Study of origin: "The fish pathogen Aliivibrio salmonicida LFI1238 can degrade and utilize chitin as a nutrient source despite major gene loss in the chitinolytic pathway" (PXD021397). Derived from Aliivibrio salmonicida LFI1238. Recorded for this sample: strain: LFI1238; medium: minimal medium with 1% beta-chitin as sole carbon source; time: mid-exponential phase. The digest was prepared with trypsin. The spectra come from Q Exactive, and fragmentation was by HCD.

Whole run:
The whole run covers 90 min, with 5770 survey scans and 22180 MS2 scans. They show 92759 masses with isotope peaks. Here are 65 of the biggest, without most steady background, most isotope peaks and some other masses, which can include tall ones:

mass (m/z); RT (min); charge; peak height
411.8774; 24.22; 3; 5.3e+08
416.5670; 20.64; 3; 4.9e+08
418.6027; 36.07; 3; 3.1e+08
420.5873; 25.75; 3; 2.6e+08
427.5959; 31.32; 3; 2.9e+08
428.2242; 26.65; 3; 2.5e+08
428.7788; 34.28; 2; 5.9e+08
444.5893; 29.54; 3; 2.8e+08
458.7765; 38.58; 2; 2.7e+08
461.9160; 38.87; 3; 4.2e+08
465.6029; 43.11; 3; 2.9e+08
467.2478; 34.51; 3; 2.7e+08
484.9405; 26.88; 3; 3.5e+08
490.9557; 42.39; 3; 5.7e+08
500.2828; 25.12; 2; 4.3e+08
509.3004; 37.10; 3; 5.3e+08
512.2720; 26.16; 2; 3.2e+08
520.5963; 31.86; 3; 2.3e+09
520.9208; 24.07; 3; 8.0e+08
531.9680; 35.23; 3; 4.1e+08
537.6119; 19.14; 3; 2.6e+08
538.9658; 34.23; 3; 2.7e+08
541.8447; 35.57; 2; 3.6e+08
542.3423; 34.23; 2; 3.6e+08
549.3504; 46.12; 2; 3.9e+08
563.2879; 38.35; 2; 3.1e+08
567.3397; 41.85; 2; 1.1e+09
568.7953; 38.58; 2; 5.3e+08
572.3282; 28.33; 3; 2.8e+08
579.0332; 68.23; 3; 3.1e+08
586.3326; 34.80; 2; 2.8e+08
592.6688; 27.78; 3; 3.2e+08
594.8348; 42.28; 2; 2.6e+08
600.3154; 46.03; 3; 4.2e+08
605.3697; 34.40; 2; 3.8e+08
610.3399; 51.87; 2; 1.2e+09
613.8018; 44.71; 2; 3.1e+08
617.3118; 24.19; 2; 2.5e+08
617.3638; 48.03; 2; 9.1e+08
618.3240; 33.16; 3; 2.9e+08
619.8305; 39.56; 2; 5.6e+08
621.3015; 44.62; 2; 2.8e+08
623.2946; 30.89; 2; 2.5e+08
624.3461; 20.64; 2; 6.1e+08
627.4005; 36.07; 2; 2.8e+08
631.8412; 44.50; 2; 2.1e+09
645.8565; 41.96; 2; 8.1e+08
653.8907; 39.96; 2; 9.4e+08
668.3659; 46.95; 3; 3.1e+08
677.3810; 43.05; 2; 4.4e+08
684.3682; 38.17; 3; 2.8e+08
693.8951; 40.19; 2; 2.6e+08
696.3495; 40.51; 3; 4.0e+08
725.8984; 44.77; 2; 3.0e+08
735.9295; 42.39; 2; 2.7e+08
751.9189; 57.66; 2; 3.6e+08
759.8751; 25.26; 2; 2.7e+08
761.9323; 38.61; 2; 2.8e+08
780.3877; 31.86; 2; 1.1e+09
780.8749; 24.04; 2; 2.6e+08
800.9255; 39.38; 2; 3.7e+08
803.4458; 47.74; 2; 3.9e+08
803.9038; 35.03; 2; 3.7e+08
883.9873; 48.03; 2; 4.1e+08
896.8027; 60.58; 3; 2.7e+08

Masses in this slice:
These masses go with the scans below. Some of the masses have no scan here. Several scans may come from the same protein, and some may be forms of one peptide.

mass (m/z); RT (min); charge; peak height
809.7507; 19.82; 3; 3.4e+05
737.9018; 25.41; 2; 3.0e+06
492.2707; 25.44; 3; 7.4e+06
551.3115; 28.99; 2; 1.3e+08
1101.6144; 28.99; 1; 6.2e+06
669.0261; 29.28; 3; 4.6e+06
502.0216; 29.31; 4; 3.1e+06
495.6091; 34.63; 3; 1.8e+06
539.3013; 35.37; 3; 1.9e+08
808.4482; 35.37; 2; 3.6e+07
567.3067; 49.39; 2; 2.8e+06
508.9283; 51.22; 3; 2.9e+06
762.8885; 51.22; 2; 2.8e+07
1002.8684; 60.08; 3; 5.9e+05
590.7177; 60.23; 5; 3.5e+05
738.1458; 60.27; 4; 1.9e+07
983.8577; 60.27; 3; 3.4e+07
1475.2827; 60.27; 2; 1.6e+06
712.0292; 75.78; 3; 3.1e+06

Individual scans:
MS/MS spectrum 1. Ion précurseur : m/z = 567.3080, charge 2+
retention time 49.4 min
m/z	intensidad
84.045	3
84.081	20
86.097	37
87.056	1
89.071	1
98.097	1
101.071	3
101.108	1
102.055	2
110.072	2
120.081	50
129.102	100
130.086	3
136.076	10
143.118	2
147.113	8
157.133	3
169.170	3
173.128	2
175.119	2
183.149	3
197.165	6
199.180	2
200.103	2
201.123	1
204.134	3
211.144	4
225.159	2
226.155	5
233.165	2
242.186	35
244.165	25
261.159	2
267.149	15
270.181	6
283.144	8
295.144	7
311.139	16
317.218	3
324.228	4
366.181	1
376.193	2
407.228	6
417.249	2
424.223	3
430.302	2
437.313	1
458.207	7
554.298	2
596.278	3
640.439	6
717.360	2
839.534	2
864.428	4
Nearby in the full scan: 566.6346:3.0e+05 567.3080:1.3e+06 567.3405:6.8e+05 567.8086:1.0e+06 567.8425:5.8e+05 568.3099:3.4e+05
Annotated peaks: no assignments
First choice: no reliable match
Several fragments fit a peptide of similar m/z: FFAQPILLGK, 2+, precursor 567.34. Ions: y1 147.113, y2 204.134, b2 295.144, y3 317.218, b3 366.181, y4 430.302, y6 640.439, y8 839.534

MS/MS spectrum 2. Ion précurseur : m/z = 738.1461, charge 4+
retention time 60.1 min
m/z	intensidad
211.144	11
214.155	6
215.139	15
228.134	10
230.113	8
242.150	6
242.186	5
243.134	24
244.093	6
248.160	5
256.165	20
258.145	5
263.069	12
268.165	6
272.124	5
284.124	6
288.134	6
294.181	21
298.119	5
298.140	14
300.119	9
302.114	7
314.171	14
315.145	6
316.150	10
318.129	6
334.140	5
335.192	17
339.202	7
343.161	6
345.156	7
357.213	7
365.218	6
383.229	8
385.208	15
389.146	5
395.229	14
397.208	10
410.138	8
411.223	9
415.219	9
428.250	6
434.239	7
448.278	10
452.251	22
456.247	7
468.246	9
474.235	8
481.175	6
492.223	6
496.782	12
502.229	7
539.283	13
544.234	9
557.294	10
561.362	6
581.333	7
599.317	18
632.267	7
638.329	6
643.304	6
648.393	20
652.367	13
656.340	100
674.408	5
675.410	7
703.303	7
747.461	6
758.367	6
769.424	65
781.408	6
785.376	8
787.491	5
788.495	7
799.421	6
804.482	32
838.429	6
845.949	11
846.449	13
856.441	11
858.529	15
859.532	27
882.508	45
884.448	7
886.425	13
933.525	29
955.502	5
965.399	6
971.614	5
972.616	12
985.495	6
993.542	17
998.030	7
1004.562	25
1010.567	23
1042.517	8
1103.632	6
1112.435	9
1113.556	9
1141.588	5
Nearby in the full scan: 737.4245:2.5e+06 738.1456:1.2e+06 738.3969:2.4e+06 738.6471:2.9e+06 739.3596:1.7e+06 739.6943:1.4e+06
Annotated peaks:
* 294.181 = y2
* 395.229 = y3
* 452.251 = y4
* 599.317 = y5
* 656.340 = y6
* 769.424 = y7
* 882.508 = y8
* 1010.567 = y9
* 998.030 = y19++
* 256.165 = b3
* 385.208 = b4
* 456.247 = b5
* 557.294 = b6
* 799.421 = b8
* 856.441 = b9
* 955.502 = b10
* 434.239 = y4-H2O
* 638.329 = y6-H2O
* 993.542 = y9-NH3
* 496.782 = y9-H2O++
* 539.283 = b6-H2O
* 652.367 = b7-H2O
* 781.408 = b8-H2O
* 838.429 = b9-H2O
* 357.213 = a4
* 428.250 = a5
* 230.113 = internal-TGA
* 242.150 = internal-GAL
* 258.145 = internal-GVT
* 314.171 = internal-ALE
* 343.161 = internal-DQV
* 415.219 = internal-LEAT
First choice: AALEATLEGVTGALKDGDQVQLIGFGTFK
Probability: 99%
Alternatives: none found
Probably mixed in: TSEWQAFDM(ox)VAEGVSLLSTK, 3+, precursor 739.03. Ions: y2 248.160, b3 318.129, y3 335.192, y4 448.278, y5 561.362, b5 632.267, y6 648.393, b6 703.303, y7 747.461, y8 804.482, y9 933.525, b8 965.399, y10 1004.562, y11 1103.632, b9 1112.435

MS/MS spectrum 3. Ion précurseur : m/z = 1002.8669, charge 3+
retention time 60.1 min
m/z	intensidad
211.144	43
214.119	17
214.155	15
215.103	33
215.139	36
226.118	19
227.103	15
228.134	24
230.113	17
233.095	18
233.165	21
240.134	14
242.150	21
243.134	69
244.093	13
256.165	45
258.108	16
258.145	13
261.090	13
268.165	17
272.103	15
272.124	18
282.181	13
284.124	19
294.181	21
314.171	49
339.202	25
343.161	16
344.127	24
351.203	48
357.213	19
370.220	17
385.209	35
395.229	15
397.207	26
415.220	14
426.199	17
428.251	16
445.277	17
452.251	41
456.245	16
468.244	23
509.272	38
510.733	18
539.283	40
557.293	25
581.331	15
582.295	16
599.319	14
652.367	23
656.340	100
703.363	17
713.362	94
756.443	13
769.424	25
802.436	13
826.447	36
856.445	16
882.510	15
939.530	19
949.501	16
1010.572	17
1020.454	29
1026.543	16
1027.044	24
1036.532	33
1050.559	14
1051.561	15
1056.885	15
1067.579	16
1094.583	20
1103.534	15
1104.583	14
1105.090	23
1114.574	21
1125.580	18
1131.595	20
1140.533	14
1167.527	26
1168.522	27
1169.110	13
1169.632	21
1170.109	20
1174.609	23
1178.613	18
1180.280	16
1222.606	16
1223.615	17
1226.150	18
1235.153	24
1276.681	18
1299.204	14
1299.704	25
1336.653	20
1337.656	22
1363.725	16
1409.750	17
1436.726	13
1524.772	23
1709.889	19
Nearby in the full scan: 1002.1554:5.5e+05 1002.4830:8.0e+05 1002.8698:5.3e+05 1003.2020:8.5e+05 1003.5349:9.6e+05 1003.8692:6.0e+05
Against scan 2, the neutral mass is about 57.02 Da heavier. The peaks in common include scan 2's y2, y3, y4, y5, y6, y7, y8 and y9. Moved by the same mass, divided by the ion's charge: scan 2's y19++ to 1026.543.
Annotated peaks:
* 294.181 = y2
* 395.229 = y3
* 452.251 = y4
* 599.319 = y5
* 656.340 = y6
* 769.424 = y7
* 882.510 = y8
* 1010.572 = y9
* 1409.750 = y13
* 1524.772 = y14
* 1709.889 = y15
* 1026.543 = y19++
* 1104.583 = y21++
* 1169.110 = y22++
* 256.165 = b3
* 385.209 = b4
* 456.245 = b5
* 557.293 = b6
* 856.445 = b9
* 582.295 = y5-NH3
* 539.283 = b6-H2O
* 652.367 = b7-H2O
* 357.213 = a4
* 428.251 = a5
* 230.113 = internal-TGA
* 240.134 = internal-GVT-H2O
* 242.150 = internal-GAL
* 258.145 = internal-GVT
* 314.171 = internal-ALE
* 343.161 = internal-DQV
* 415.220 = internal-LEAT
* 1027.044 = y19++ isotope
* 1105.090 = y21++ isotope
First choice: AALEATLEGVTGALK(cam)DGDQVQLIGFGTFK
Probability: 85%
Alternatives: none found

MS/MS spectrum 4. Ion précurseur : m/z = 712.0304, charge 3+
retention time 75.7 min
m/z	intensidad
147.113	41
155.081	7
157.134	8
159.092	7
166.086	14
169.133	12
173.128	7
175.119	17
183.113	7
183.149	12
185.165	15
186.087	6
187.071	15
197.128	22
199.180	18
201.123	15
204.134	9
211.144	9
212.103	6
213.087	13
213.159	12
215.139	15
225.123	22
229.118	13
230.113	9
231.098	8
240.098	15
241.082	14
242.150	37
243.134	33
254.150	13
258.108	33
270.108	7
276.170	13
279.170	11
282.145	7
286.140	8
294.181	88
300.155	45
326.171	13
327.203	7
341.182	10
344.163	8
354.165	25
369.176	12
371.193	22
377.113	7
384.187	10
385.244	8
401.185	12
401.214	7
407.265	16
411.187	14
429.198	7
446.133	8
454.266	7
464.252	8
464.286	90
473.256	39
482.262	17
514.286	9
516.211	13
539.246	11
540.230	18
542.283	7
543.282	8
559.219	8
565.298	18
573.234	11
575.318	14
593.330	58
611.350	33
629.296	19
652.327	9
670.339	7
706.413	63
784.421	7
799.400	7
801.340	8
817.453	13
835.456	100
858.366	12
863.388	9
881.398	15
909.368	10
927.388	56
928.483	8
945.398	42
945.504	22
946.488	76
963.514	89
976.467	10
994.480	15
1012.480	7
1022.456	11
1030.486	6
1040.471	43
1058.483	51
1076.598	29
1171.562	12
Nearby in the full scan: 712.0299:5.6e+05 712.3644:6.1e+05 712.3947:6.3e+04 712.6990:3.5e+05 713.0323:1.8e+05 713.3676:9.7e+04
Annotated peaks: no assignments
First choice: unidentified

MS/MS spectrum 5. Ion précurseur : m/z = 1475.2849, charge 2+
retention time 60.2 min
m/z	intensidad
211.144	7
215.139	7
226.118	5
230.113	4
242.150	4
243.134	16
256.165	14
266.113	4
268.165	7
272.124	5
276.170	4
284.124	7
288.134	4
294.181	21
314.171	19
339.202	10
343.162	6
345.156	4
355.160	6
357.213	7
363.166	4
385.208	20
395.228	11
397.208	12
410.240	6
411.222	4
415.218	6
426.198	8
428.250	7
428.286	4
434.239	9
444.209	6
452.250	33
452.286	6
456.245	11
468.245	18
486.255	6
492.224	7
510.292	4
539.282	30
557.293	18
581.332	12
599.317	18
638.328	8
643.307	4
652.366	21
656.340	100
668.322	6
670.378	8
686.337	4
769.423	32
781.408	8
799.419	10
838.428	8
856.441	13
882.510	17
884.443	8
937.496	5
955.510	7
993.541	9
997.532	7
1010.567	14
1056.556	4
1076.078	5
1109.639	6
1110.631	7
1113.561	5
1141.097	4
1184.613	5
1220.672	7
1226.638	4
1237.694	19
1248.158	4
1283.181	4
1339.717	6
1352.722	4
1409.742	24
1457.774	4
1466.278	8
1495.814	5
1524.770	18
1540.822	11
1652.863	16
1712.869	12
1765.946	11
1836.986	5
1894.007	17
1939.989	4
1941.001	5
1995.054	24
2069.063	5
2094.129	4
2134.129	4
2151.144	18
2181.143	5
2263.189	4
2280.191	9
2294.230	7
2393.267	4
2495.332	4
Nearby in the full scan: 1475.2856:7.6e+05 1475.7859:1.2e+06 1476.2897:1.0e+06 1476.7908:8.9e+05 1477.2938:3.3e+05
The same neutral mass as scan 2, in a different charge state and at about the same time. Shared peaks include scan 2's y2, y3, y4, y5, y6, y7, y8 and y9.
Annotated peaks:
* 294.181 = y2
* 395.228 = y3
* 452.250 = y4
* 599.317 = y5
* 656.340 = y6
* 769.423 = y7
* 882.510 = y8
* 1010.567 = y9
* 1109.639 = y10
* 1237.694 = y11
* 1352.722 = y12
* 1409.742 = y13
* 1524.770 = y14
* 1652.863 = y15
* 1765.946 = y16
* 1836.986 = y17
* 1894.007 = y18
* 1995.054 = y19
* 2094.129 = y20
* 2151.144 = y21
* 1076.078 = y21++
* 2280.191 = y22
* 2393.267 = y23
* 1283.181 = y25++
* 256.165 = b3
* 385.208 = b4
* 456.245 = b5
* 557.293 = b6
* 670.378 = b7
* 799.419 = b8
* 856.441 = b9
* 955.510 = b10
* 1056.556 = b11
* 1184.613 = b13
* 1540.822 = b16
* 1712.869 = b18
* 1939.989 = b20
* 2181.143 = b22
* 2294.230 = b23
* 276.170 = y2-H2O
* 434.239 = y4-H2O
* 638.328 = y6-H2O
* 993.541 = y9-NH3
* 1220.672 = y11-NH3
* 2134.129 = y21-NH3
* 539.282 = b6-H2O
* 652.366 = b7-H2O
* 781.408 = b8-H2O
* 838.428 = b9-H2O
* 937.496 = b10-H2O
* 357.213 = a4
* 428.250 = a5
* 1466.278 = precursor-H2O++
* 215.139 = internal-TL
* 230.113 = internal-TGA
* 242.150 = internal-QL
* 243.134 = internal-LE
* 314.171 = internal-ALE
* 343.162 = internal-DQV
* 363.166 = internal-GFGT
* 415.218 = internal-LEAT
* 1941.001 = b20 isotope
First choice: AALEATLEGVTGALKDGDQVQLIGFGTFK
Probability: 99%
Alternatives: none found

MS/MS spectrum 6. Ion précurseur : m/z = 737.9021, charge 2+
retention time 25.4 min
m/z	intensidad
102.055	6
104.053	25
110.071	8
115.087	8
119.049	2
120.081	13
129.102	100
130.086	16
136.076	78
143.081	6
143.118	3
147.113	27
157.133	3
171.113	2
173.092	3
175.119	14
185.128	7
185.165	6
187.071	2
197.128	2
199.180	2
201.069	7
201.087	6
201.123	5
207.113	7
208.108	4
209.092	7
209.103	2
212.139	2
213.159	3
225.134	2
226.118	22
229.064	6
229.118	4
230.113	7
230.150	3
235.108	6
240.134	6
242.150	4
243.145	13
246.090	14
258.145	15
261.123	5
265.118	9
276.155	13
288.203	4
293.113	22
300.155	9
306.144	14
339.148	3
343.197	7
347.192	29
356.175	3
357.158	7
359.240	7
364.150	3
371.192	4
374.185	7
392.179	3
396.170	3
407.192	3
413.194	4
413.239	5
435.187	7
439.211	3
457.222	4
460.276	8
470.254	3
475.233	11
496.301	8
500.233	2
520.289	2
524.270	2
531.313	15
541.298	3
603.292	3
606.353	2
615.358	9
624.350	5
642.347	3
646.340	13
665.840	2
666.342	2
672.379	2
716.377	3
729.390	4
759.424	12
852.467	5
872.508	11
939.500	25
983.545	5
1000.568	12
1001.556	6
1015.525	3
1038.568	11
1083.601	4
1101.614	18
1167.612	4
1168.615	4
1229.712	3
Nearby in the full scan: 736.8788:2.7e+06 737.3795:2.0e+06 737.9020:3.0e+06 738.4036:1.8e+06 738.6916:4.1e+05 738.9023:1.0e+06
Annotated peaks:
* 147.113 = y1
* 276.155 = y2
* 347.192 = y3
* 460.276 = y4
* 531.313 = y5
* 646.340 = y6
* 759.424 = y7
* 872.508 = y8
* 1000.568 = y9
* 1101.614 = y10
* 1229.712 = y11
* 615.358 = y11++
* 672.379 = y12++
* 246.090 = b2
* 374.185 = b3
* 475.233 = b4
* 603.292 = b5
* 716.377 = b6
* 1015.525 = b9
* 129.102 = y1-H2O
* 130.086 = y1-NH3
* 258.145 = y2-H2O
* 983.545 = y9-NH3
* 1083.601 = y10-H2O
* 606.353 = y11-H2O++
* 229.064 = b2-NH3
* 356.175 = b3-H2O
* 357.158 = b3-NH3
* 457.222 = b4-H2O
* 729.390 = precursor-NH3++
* 300.155 = internal-IDA
* 343.197 = internal-TQL
* 371.192 = internal-DAIA
* 413.239 = internal-LIDA
* 102.055 = imm E
* 104.053 = imm M
First choice: MNKTQLIDAIAEK
Probability: 99%
Alternatives: none found
Probably mixed in: AAYEVSDLQHAIR, 2+, precursor 736.88. Ions: b2 143.081, y1 175.119, y2 288.203, b3 306.144, y3 359.240, b4 435.187, y4 496.301, y7 852.467, y8 939.500, y9 1038.568, y10 1167.612

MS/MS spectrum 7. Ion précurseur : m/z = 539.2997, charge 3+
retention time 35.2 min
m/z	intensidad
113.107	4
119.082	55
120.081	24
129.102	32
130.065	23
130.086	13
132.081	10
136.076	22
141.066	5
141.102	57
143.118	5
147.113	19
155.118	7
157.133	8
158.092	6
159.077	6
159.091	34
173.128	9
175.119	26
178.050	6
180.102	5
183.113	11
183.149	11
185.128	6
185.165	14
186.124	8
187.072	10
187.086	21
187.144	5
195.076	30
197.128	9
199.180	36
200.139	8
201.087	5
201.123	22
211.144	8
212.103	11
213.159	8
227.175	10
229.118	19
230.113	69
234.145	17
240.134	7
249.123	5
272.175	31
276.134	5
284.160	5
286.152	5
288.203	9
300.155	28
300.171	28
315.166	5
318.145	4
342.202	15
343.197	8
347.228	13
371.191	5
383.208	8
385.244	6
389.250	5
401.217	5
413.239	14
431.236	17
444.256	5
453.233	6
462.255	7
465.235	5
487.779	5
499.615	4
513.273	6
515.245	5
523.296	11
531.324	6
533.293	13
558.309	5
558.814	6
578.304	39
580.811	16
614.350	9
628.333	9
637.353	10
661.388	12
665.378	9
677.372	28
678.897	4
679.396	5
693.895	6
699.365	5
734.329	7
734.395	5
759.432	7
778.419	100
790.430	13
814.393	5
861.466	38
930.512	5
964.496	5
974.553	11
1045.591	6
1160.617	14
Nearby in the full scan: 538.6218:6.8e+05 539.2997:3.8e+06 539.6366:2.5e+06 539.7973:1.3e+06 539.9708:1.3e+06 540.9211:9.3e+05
Annotated peaks:
* 147.113 = y1
* 234.145 = y2
* 347.228 = y3
* 462.255 = y4
* 533.293 = y5
* 661.388 = y6
* 790.430 = y7
* 861.466 = y8
* 431.236 = y8++
* 974.553 = y9
* 487.779 = y9++
* 1045.591 = y10
* 523.296 = y10++
* 1160.617 = y11
* 580.811 = y11++
* 637.353 = y12++
* 693.895 = y13++
* 230.113 = b2
* 343.197 = b3
* 129.102 = y1-H2O
* 130.086 = y1-NH3
* 212.103 = b2-H2O
* 300.155 = internal-IDA
* 315.166 = internal-KAD
* 342.202 = internal-LID
* 371.191 = internal-DAIA
* 413.239 = internal-LIDA
First choice: TQLIDAIAEKADLSK
Probability: 99%
Alternatives: none found

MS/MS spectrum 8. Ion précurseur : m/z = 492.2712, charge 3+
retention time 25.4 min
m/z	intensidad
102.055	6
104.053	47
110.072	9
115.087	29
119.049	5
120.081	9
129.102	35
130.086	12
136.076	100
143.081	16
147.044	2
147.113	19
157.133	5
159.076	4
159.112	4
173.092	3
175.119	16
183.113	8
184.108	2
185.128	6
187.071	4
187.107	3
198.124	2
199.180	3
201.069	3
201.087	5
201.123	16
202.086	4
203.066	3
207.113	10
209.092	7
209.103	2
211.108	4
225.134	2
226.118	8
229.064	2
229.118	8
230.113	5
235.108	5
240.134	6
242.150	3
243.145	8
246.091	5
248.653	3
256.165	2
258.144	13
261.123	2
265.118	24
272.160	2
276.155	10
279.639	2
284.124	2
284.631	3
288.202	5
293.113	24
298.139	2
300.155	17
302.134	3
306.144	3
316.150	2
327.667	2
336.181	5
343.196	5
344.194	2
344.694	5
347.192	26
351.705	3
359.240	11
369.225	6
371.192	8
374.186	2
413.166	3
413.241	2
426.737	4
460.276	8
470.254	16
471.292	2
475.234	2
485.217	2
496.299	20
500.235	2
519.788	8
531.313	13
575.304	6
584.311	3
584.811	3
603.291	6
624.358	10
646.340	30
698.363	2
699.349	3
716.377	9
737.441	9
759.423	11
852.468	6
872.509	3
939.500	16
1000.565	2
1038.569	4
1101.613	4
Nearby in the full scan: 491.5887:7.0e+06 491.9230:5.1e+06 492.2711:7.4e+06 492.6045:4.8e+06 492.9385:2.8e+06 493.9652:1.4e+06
The same neutral mass as scan 6, at another charge and at about the same time. The peaks in common include that scan's y3, y4, y5, y6, y7, y8, y9 and y10.
Annotated peaks:
* 147.113 = y1
* 276.155 = y2
* 347.192 = y3
* 460.276 = y4
* 531.313 = y5
* 646.340 = y6
* 759.423 = y7
* 872.509 = y8
* 1000.565 = y9
* 1101.613 = y10
* 246.091 = b2
* 374.186 = b3
* 475.234 = b4
* 603.291 = b5
* 716.377 = b6
* 129.102 = y1-H2O
* 130.086 = y1-NH3
* 258.144 = y2-H2O
* 229.064 = b2-NH3
* 698.363 = b6-H2O
* 699.349 = b6-NH3
* 256.165 = internal-AIA
* 300.155 = internal-IDA
* 343.196 = internal-TQL
* 344.194 = internal-NKT
* 371.192 = internal-DAIA
* 413.241 = internal-LIDA
* 471.292 = internal-KTQL
* 102.055 = imm E
* 104.053 = imm M
First choice: MNKTQLIDAIAEK
Probability: 99%
Alternatives: none found
Probably mixed in: AAYEVSDLQHAIR, 3+, precursor 491.59. Ions: b2 143.081, y1 175.119, y2 288.202, b3 306.144, y3 359.240, y4 496.299, y5 624.358, y6 737.441, y7 852.468, y8 939.500, y9 1038.569

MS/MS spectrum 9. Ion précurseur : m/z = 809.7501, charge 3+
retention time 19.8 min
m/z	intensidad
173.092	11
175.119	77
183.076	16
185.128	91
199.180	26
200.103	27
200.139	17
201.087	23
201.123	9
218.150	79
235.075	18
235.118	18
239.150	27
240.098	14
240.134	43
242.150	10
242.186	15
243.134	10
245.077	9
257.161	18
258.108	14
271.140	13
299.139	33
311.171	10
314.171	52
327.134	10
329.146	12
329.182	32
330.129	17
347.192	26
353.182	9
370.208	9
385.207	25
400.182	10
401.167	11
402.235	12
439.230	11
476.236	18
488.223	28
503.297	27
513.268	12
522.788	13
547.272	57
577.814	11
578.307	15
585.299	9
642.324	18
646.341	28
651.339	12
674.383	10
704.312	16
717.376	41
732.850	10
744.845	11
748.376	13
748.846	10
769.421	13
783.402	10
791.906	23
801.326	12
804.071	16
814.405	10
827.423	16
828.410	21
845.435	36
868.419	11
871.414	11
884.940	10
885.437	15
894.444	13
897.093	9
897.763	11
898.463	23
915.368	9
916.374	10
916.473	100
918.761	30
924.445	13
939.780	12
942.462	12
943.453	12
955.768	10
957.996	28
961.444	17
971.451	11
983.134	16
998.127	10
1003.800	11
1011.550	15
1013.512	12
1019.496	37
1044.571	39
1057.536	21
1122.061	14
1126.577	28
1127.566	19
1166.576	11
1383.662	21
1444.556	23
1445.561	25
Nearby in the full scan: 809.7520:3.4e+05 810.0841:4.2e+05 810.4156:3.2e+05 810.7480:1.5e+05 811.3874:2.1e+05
Annotated peaks:
* 218.150 = y2
* 347.192 = y3
* 476.236 = y4
* 547.272 = y5
* 646.341 = y6
* 717.376 = y7
* 845.435 = y8
* 916.473 = y9
* 1044.571 = y10
* 522.788 = y10++
* 651.339 = y12++
* 957.996 = y17++
* 1057.536 = y19++
* 1122.061 = y20++
* 748.376 = y20+++
* 185.128 = b2
* 314.171 = b3
* 385.207 = b4
* 513.268 = b5
* 769.421 = b7
* 898.463 = b8
* 1011.550 = b9
* 1126.577 = b10
* 1383.662 = b12
* 791.906 = b14++
* 200.139 = y2-H2O
* 201.123 = y2-NH3
* 329.182 = y3-H2O
* 827.423 = y8-H2O
* 828.410 = y8-NH3
* 577.814 = y11-H2O++
* 578.307 = y11-NH3++
* 884.940 = y16-H2O++
* 885.437 = y16-NH3++
* 1013.512 = y18-NH3++
* 783.402 = b14-NH3++
* 804.071 = precursor-NH3+++
* 173.092 = internal-EA-CO
* 183.076 = internal-EA-H2O
* 200.103 = internal-AQ
* 201.087 = internal-EA
* 240.098 = internal-QE-H2O
* 242.150 = internal-AVA
* 243.134 = internal-LE
* 245.077 = internal-DE
* 257.161 = internal-QK
* 258.108 = internal-QE
* 271.140 = internal-AQA
* 329.146 = internal-EAQ
* 330.129 = internal-AEE
* 370.208 = internal-AQAV
* 401.167 = internal-AEEA
First choice: ALEAQKQELDEQKAQAVAEEAK
Probability: 99%
Alternatives: none found

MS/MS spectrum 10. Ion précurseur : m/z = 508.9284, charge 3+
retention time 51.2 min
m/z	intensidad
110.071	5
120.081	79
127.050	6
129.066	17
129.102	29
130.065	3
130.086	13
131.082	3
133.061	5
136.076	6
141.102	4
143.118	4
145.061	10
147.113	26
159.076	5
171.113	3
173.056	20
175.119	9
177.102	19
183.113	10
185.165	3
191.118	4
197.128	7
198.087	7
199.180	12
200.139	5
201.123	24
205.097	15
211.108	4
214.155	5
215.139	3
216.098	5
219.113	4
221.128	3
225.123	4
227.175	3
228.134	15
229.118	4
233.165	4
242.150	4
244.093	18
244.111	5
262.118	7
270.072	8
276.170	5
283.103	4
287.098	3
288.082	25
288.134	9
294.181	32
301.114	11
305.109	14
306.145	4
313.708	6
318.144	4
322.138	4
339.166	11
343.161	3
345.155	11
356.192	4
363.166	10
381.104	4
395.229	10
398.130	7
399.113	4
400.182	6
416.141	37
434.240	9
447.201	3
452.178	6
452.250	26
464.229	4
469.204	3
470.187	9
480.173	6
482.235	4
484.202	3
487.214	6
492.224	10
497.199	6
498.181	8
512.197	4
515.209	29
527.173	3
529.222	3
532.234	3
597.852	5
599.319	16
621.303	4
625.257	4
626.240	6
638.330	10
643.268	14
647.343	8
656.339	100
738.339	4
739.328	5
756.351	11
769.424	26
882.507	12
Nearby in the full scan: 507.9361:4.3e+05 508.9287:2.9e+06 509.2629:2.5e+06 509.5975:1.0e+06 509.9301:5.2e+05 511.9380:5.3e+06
Compared with scan 5, this peptide measures about 1424.79 Da lighter. Shared peaks include that scan's y2, y3, y4, y5, y6, y7 and y8. Moved by the same mass: scan 5's b18 to 288.082 (b3 here), b20 to 515.209 (b5 here), b22 to 756.351 (b7 here).
Annotated peaks:
* 147.113 = y1
* 294.181 = y2
* 395.229 = y3
* 452.250 = y4
* 599.319 = y5
* 656.339 = y6
* 769.424 = y7
* 882.507 = y8
* 173.056 = b2
* 288.082 = b3
* 416.141 = b4
* 515.209 = b5
* 643.268 = b6
* 756.351 = b7
* 129.102 = y1-H2O
* 130.086 = y1-NH3
* 276.170 = y2-H2O
* 434.240 = y4-H2O
* 638.330 = y6-H2O
* 270.072 = b3-H2O
* 398.130 = b4-H2O
* 399.113 = b4-NH3
* 497.199 = b5-H2O
* 498.181 = b5-NH3
* 625.257 = b6-H2O
* 626.240 = b6-NH3
* 738.339 = b7-H2O
* 739.328 = b7-NH3
* 145.061 = a2
* 487.214 = a5
* 131.082 = internal-GT-CO
* 143.118 = internal-IG-CO
* 159.076 = internal-GT
* 171.113 = internal-IG
* 177.102 = internal-GF-CO
* 199.180 = internal-LI-CO
* 200.139 = internal-QV-CO
* 205.097 = internal-GF
* 214.155 = internal-QL-CO
* 216.098 = internal-DQ-CO
* 227.175 = internal-LI
* 228.134 = internal-QV
* 242.150 = internal-QL
* 244.093 = internal-DQ
* 262.118 = internal-GFG
* 288.134 = internal-FGT-H2O
* 301.114 = internal-GDQ
* 306.145 = internal-FGT
* 343.161 = internal-DQV
* 356.192 = internal-QVQ
* 363.166 = internal-GFGT
* 400.182 = internal-GDQV
* 120.081 = imm F
First choice: DGDQVQLIGFGTFK
Probability: 99%
Alternatives: none found

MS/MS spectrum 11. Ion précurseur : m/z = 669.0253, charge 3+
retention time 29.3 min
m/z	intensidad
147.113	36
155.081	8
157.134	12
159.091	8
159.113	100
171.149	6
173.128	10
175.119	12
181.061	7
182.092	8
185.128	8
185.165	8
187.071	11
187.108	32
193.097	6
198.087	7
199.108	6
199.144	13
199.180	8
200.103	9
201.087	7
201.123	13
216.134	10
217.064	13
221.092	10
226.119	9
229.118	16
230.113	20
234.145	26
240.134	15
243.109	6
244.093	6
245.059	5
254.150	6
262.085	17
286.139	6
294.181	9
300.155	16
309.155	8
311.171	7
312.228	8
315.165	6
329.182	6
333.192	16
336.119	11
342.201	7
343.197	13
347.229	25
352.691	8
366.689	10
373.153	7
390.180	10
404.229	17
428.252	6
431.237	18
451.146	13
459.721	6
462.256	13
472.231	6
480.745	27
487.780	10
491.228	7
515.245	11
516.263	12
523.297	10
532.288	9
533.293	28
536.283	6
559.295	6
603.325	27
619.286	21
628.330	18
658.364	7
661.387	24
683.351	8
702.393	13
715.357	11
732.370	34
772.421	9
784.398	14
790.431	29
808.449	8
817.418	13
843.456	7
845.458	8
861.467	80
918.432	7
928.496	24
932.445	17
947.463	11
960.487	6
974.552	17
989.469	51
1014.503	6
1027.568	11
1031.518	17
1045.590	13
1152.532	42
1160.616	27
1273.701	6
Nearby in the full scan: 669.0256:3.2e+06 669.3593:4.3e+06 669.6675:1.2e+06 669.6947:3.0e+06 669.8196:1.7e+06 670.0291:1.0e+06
Against scan 7, the neutral mass is about 389.18 Da heavier. Shared peaks include that scan's y7, y8, y8++, y9, y9++, y10, y10++ and y11. Moved by the same mass: that scan's b2 to 619.286 (b5 here), b3 to 732.370 (b6 here).
Annotated peaks:
* 147.113 = y1
* 234.145 = y2
* 347.229 = y3
* 462.256 = y4
* 533.293 = y5
* 661.387 = y6
* 790.431 = y7
* 861.467 = y8
* 431.237 = y8++
* 974.552 = y9
* 487.780 = y9++
* 1045.590 = y10
* 523.297 = y10++
* 1160.616 = y11
* 1273.701 = y12
* 808.449 = y15++
* 262.085 = b2
* 390.180 = b3
* 491.228 = b4
* 619.286 = b5
* 732.370 = b6
* 366.689 = b6++
* 845.458 = b7
* 960.487 = b8
* 480.745 = b8++
* 1031.518 = b9
* 516.263 = b9++
* 216.134 = y2-H2O
* 843.456 = y8-H2O
* 1027.568 = y10-H2O
* 198.087 = b2-CH4SO
* 245.059 = b2-NH3
* 373.153 = b3-NH3
* 472.231 = b8-NH3++
* 157.134 = internal-AI-CO
* 173.128 = internal-LS-CO
* 185.128 = internal-AI
* 187.071 = internal-DA
* 201.087 = internal-AE
* 201.123 = internal-LS
* 229.118 = internal-ID
* 230.113 = internal-TQ
* 300.155 = internal-IDA
* 311.171 = internal-AEK-H2O
* 315.165 = internal-KAD
* 329.182 = internal-AEK
* 342.201 = internal-LID
* 343.197 = internal-TQL
* 428.252 = internal-KADL
First choice: M(ox)NKTQLIDAIAEKADLSK
Probability: 99%
Alternatives: none found
Probably mixed in: QAVESTKDSLYTFNQFK, 3+, precursor 669.33. Ions: b2 200.103, y2 294.181, b5 515.245, y4 536.283, y5 683.351, y6 784.398, y7 947.463

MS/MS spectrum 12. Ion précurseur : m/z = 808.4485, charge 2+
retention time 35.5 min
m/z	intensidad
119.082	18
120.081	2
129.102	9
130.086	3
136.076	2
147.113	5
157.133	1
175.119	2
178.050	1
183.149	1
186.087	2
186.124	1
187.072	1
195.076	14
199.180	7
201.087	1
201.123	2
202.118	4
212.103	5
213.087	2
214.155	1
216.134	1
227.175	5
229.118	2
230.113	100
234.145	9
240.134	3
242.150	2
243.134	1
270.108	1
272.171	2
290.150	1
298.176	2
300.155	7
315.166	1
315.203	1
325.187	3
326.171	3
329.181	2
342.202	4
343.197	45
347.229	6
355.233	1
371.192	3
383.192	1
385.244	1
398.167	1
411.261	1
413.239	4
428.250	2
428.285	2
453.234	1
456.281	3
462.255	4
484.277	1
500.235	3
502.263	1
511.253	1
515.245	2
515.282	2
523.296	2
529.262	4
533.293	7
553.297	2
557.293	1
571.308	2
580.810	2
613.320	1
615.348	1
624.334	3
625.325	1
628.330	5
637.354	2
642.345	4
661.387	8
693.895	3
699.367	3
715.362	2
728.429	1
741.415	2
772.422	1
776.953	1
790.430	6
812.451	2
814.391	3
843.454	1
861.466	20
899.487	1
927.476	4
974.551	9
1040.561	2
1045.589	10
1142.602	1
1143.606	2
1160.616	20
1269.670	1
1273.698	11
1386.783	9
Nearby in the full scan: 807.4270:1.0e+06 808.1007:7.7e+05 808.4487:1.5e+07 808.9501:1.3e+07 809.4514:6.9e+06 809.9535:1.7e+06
Same neutral mass as scan 7, in a different charge state and at about the same time. Recurring here: that scan's y8, y9, y10, y10++, y11, y11++, y12++ and y13++.
Annotated peaks:
* 147.113 = y1
* 234.145 = y2
* 347.229 = y3
* 462.255 = y4
* 533.293 = y5
* 661.387 = y6
* 790.430 = y7
* 861.466 = y8
* 974.551 = y9
* 1045.589 = y10
* 523.296 = y10++
* 1160.616 = y11
* 580.810 = y11++
* 1273.698 = y12
* 637.354 = y12++
* 1386.783 = y13
* 693.895 = y13++
* 230.113 = b2
* 343.197 = b3
* 456.281 = b4
* 571.308 = b5
* 642.345 = b6
* 1269.670 = b12
* 129.102 = y1-H2O
* 130.086 = y1-NH3
* 216.134 = y2-H2O
* 515.282 = y5-H2O
* 772.422 = y7-H2O
* 843.454 = y8-H2O
* 1142.602 = y11-H2O
* 212.103 = b2-H2O
* 213.087 = b2-NH3
* 325.187 = b3-H2O
* 326.171 = b3-NH3
* 553.297 = b5-H2O
* 624.334 = b6-H2O
* 202.118 = a2
* 315.203 = a3
* 428.285 = a4
* 187.072 = internal-DA
* 199.180 = internal-LI-CO
* 201.087 = internal-AE
* 201.123 = internal-LS
* 214.155 = internal-QL-CO
* 227.175 = internal-LI
* 229.118 = internal-ID
* 242.150 = internal-QL
* 300.155 = internal-IDA
* 315.166 = internal-KAD
* 329.181 = internal-AEK
* 342.202 = internal-LID
* 355.233 = internal-QLI
* 371.192 = internal-DAIA
* 413.239 = internal-LIDA
* 428.250 = internal-KADL
* 1143.606 = y11-H2O isotope
First choice: TQLIDAIAEKADLSK
Probability: 99%
Alternatives: none found

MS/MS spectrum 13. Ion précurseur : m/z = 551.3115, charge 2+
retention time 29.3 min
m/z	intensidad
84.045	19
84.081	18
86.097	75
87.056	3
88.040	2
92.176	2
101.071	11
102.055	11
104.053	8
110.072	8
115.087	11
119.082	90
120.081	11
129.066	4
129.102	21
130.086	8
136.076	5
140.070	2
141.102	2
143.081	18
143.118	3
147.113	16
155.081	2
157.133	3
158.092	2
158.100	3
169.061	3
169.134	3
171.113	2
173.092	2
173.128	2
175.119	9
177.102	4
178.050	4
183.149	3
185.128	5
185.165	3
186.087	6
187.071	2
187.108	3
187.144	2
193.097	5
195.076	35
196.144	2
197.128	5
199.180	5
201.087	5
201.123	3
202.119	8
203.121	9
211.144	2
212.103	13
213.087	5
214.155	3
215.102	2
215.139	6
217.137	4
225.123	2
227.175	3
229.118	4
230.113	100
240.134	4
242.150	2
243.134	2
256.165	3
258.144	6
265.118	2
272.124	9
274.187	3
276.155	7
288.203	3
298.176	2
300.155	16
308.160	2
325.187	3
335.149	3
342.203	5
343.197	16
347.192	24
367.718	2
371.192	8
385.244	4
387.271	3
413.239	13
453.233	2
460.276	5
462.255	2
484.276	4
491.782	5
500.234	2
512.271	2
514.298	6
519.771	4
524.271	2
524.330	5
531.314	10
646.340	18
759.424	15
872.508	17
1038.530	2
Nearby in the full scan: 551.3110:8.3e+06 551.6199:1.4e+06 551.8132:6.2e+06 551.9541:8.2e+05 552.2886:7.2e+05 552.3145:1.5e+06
Relative to scan 6, the neutral mass is about 373.18 Da lighter. Recurring here: that scan's y1, y2, y3, y4, y5, y6, y7 and y8. Moved by the same mass: scan 6's b5 to 230.113 (b2 here), b6 to 343.197 (b3 here).
Annotated peaks:
* 147.113 = y1
* 276.155 = y2
* 347.192 = y3
* 460.276 = y4
* 531.314 = y5
* 646.340 = y6
* 759.424 = y7
* 872.508 = y8
* 230.113 = b2
* 343.197 = b3
* 129.102 = y1-H2O
* 130.086 = y1-NH3
* 258.144 = y2-H2O
* 491.782 = y9-H2O++
* 212.103 = b2-H2O
* 213.087 = b2-NH3
* 325.187 = b3-H2O
* 202.119 = a2
* 157.133 = internal-AI-CO
* 173.092 = internal-AE-CO
* 185.128 = internal-AI
* 187.071 = internal-DA
* 199.180 = internal-LI-CO
* 201.087 = internal-AE
* 201.123 = internal-ID-CO
* 214.155 = internal-QL-CO
* 227.175 = internal-LI
* 229.118 = internal-ID
* 242.150 = internal-QL
* 256.165 = internal-AIA
* 300.155 = internal-IDA
* 342.203 = internal-LID
* 371.192 = internal-DAIA
* 413.239 = internal-LIDA
* 84.045 = imm E-H2O
* 84.081 = imm K-NH3
* 86.097 = imm L/I
* 88.040 = imm D
* 101.071 = imm Q
* 102.055 = imm E
First choice: TQLIDAIAEK
Probability: 99%
Alternatives: none found
Probably mixed in: AAEIMVDGDQVHLVR, 3+, precursor 551.62. Ions: b2 143.081, y1 175.119, b3 272.124, y2 274.187, y3 387.271, y4 524.330, y9 1038.530

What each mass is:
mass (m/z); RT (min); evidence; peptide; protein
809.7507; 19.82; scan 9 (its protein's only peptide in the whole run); ALEAQKQELDEQKAQAVAEEAK; Membrane protein (B6ENJ0) (rests on one peptide)
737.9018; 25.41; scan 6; MNKTQLIDAIAEK; hupA
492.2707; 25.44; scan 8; MNKTQLIDAIAEK; hupA
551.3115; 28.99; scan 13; TQLIDAIAEK; hupA
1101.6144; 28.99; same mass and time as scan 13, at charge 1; TQLIDAIAEK; hupA
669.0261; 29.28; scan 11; M(ox)NKTQLIDAIAEKADLSK; hupA
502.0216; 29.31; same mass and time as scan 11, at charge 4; M(ox)NKTQLIDAIAEKADLSK; hupA
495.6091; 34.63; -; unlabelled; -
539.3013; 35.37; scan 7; TQLIDAIAEKADLSK; hupA
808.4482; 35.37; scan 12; TQLIDAIAEKADLSK; hupA
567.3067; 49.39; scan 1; unlabelled; -
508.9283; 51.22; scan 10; DGDQVQLIGFGTFK; hupA
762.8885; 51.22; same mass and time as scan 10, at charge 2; DGDQVQLIGFGTFK; hupA
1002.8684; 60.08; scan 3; AALEATLEGVTGALK(cam)DGDQVQLIGFGTFK; hupA
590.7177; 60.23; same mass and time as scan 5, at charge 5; AALEATLEGVTGALKDGDQVQLIGFGTFK; hupA
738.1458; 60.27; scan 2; AALEATLEGVTGALKDGDQVQLIGFGTFK; hupA
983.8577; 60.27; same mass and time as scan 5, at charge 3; AALEATLEGVTGALKDGDQVQLIGFGTFK; hupA
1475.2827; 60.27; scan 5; AALEATLEGVTGALKDGDQVQLIGFGTFK; hupA
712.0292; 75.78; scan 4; unlabelled; -

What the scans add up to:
- Scans 2, 3, 5, 6, 7, 8, 10, 11, 12 and 13: 6 peptides of DNA-binding protein HU-alpha (hupA, B6ENB2). These scans cover residues 1-18 and 23-51 of its 90 residues.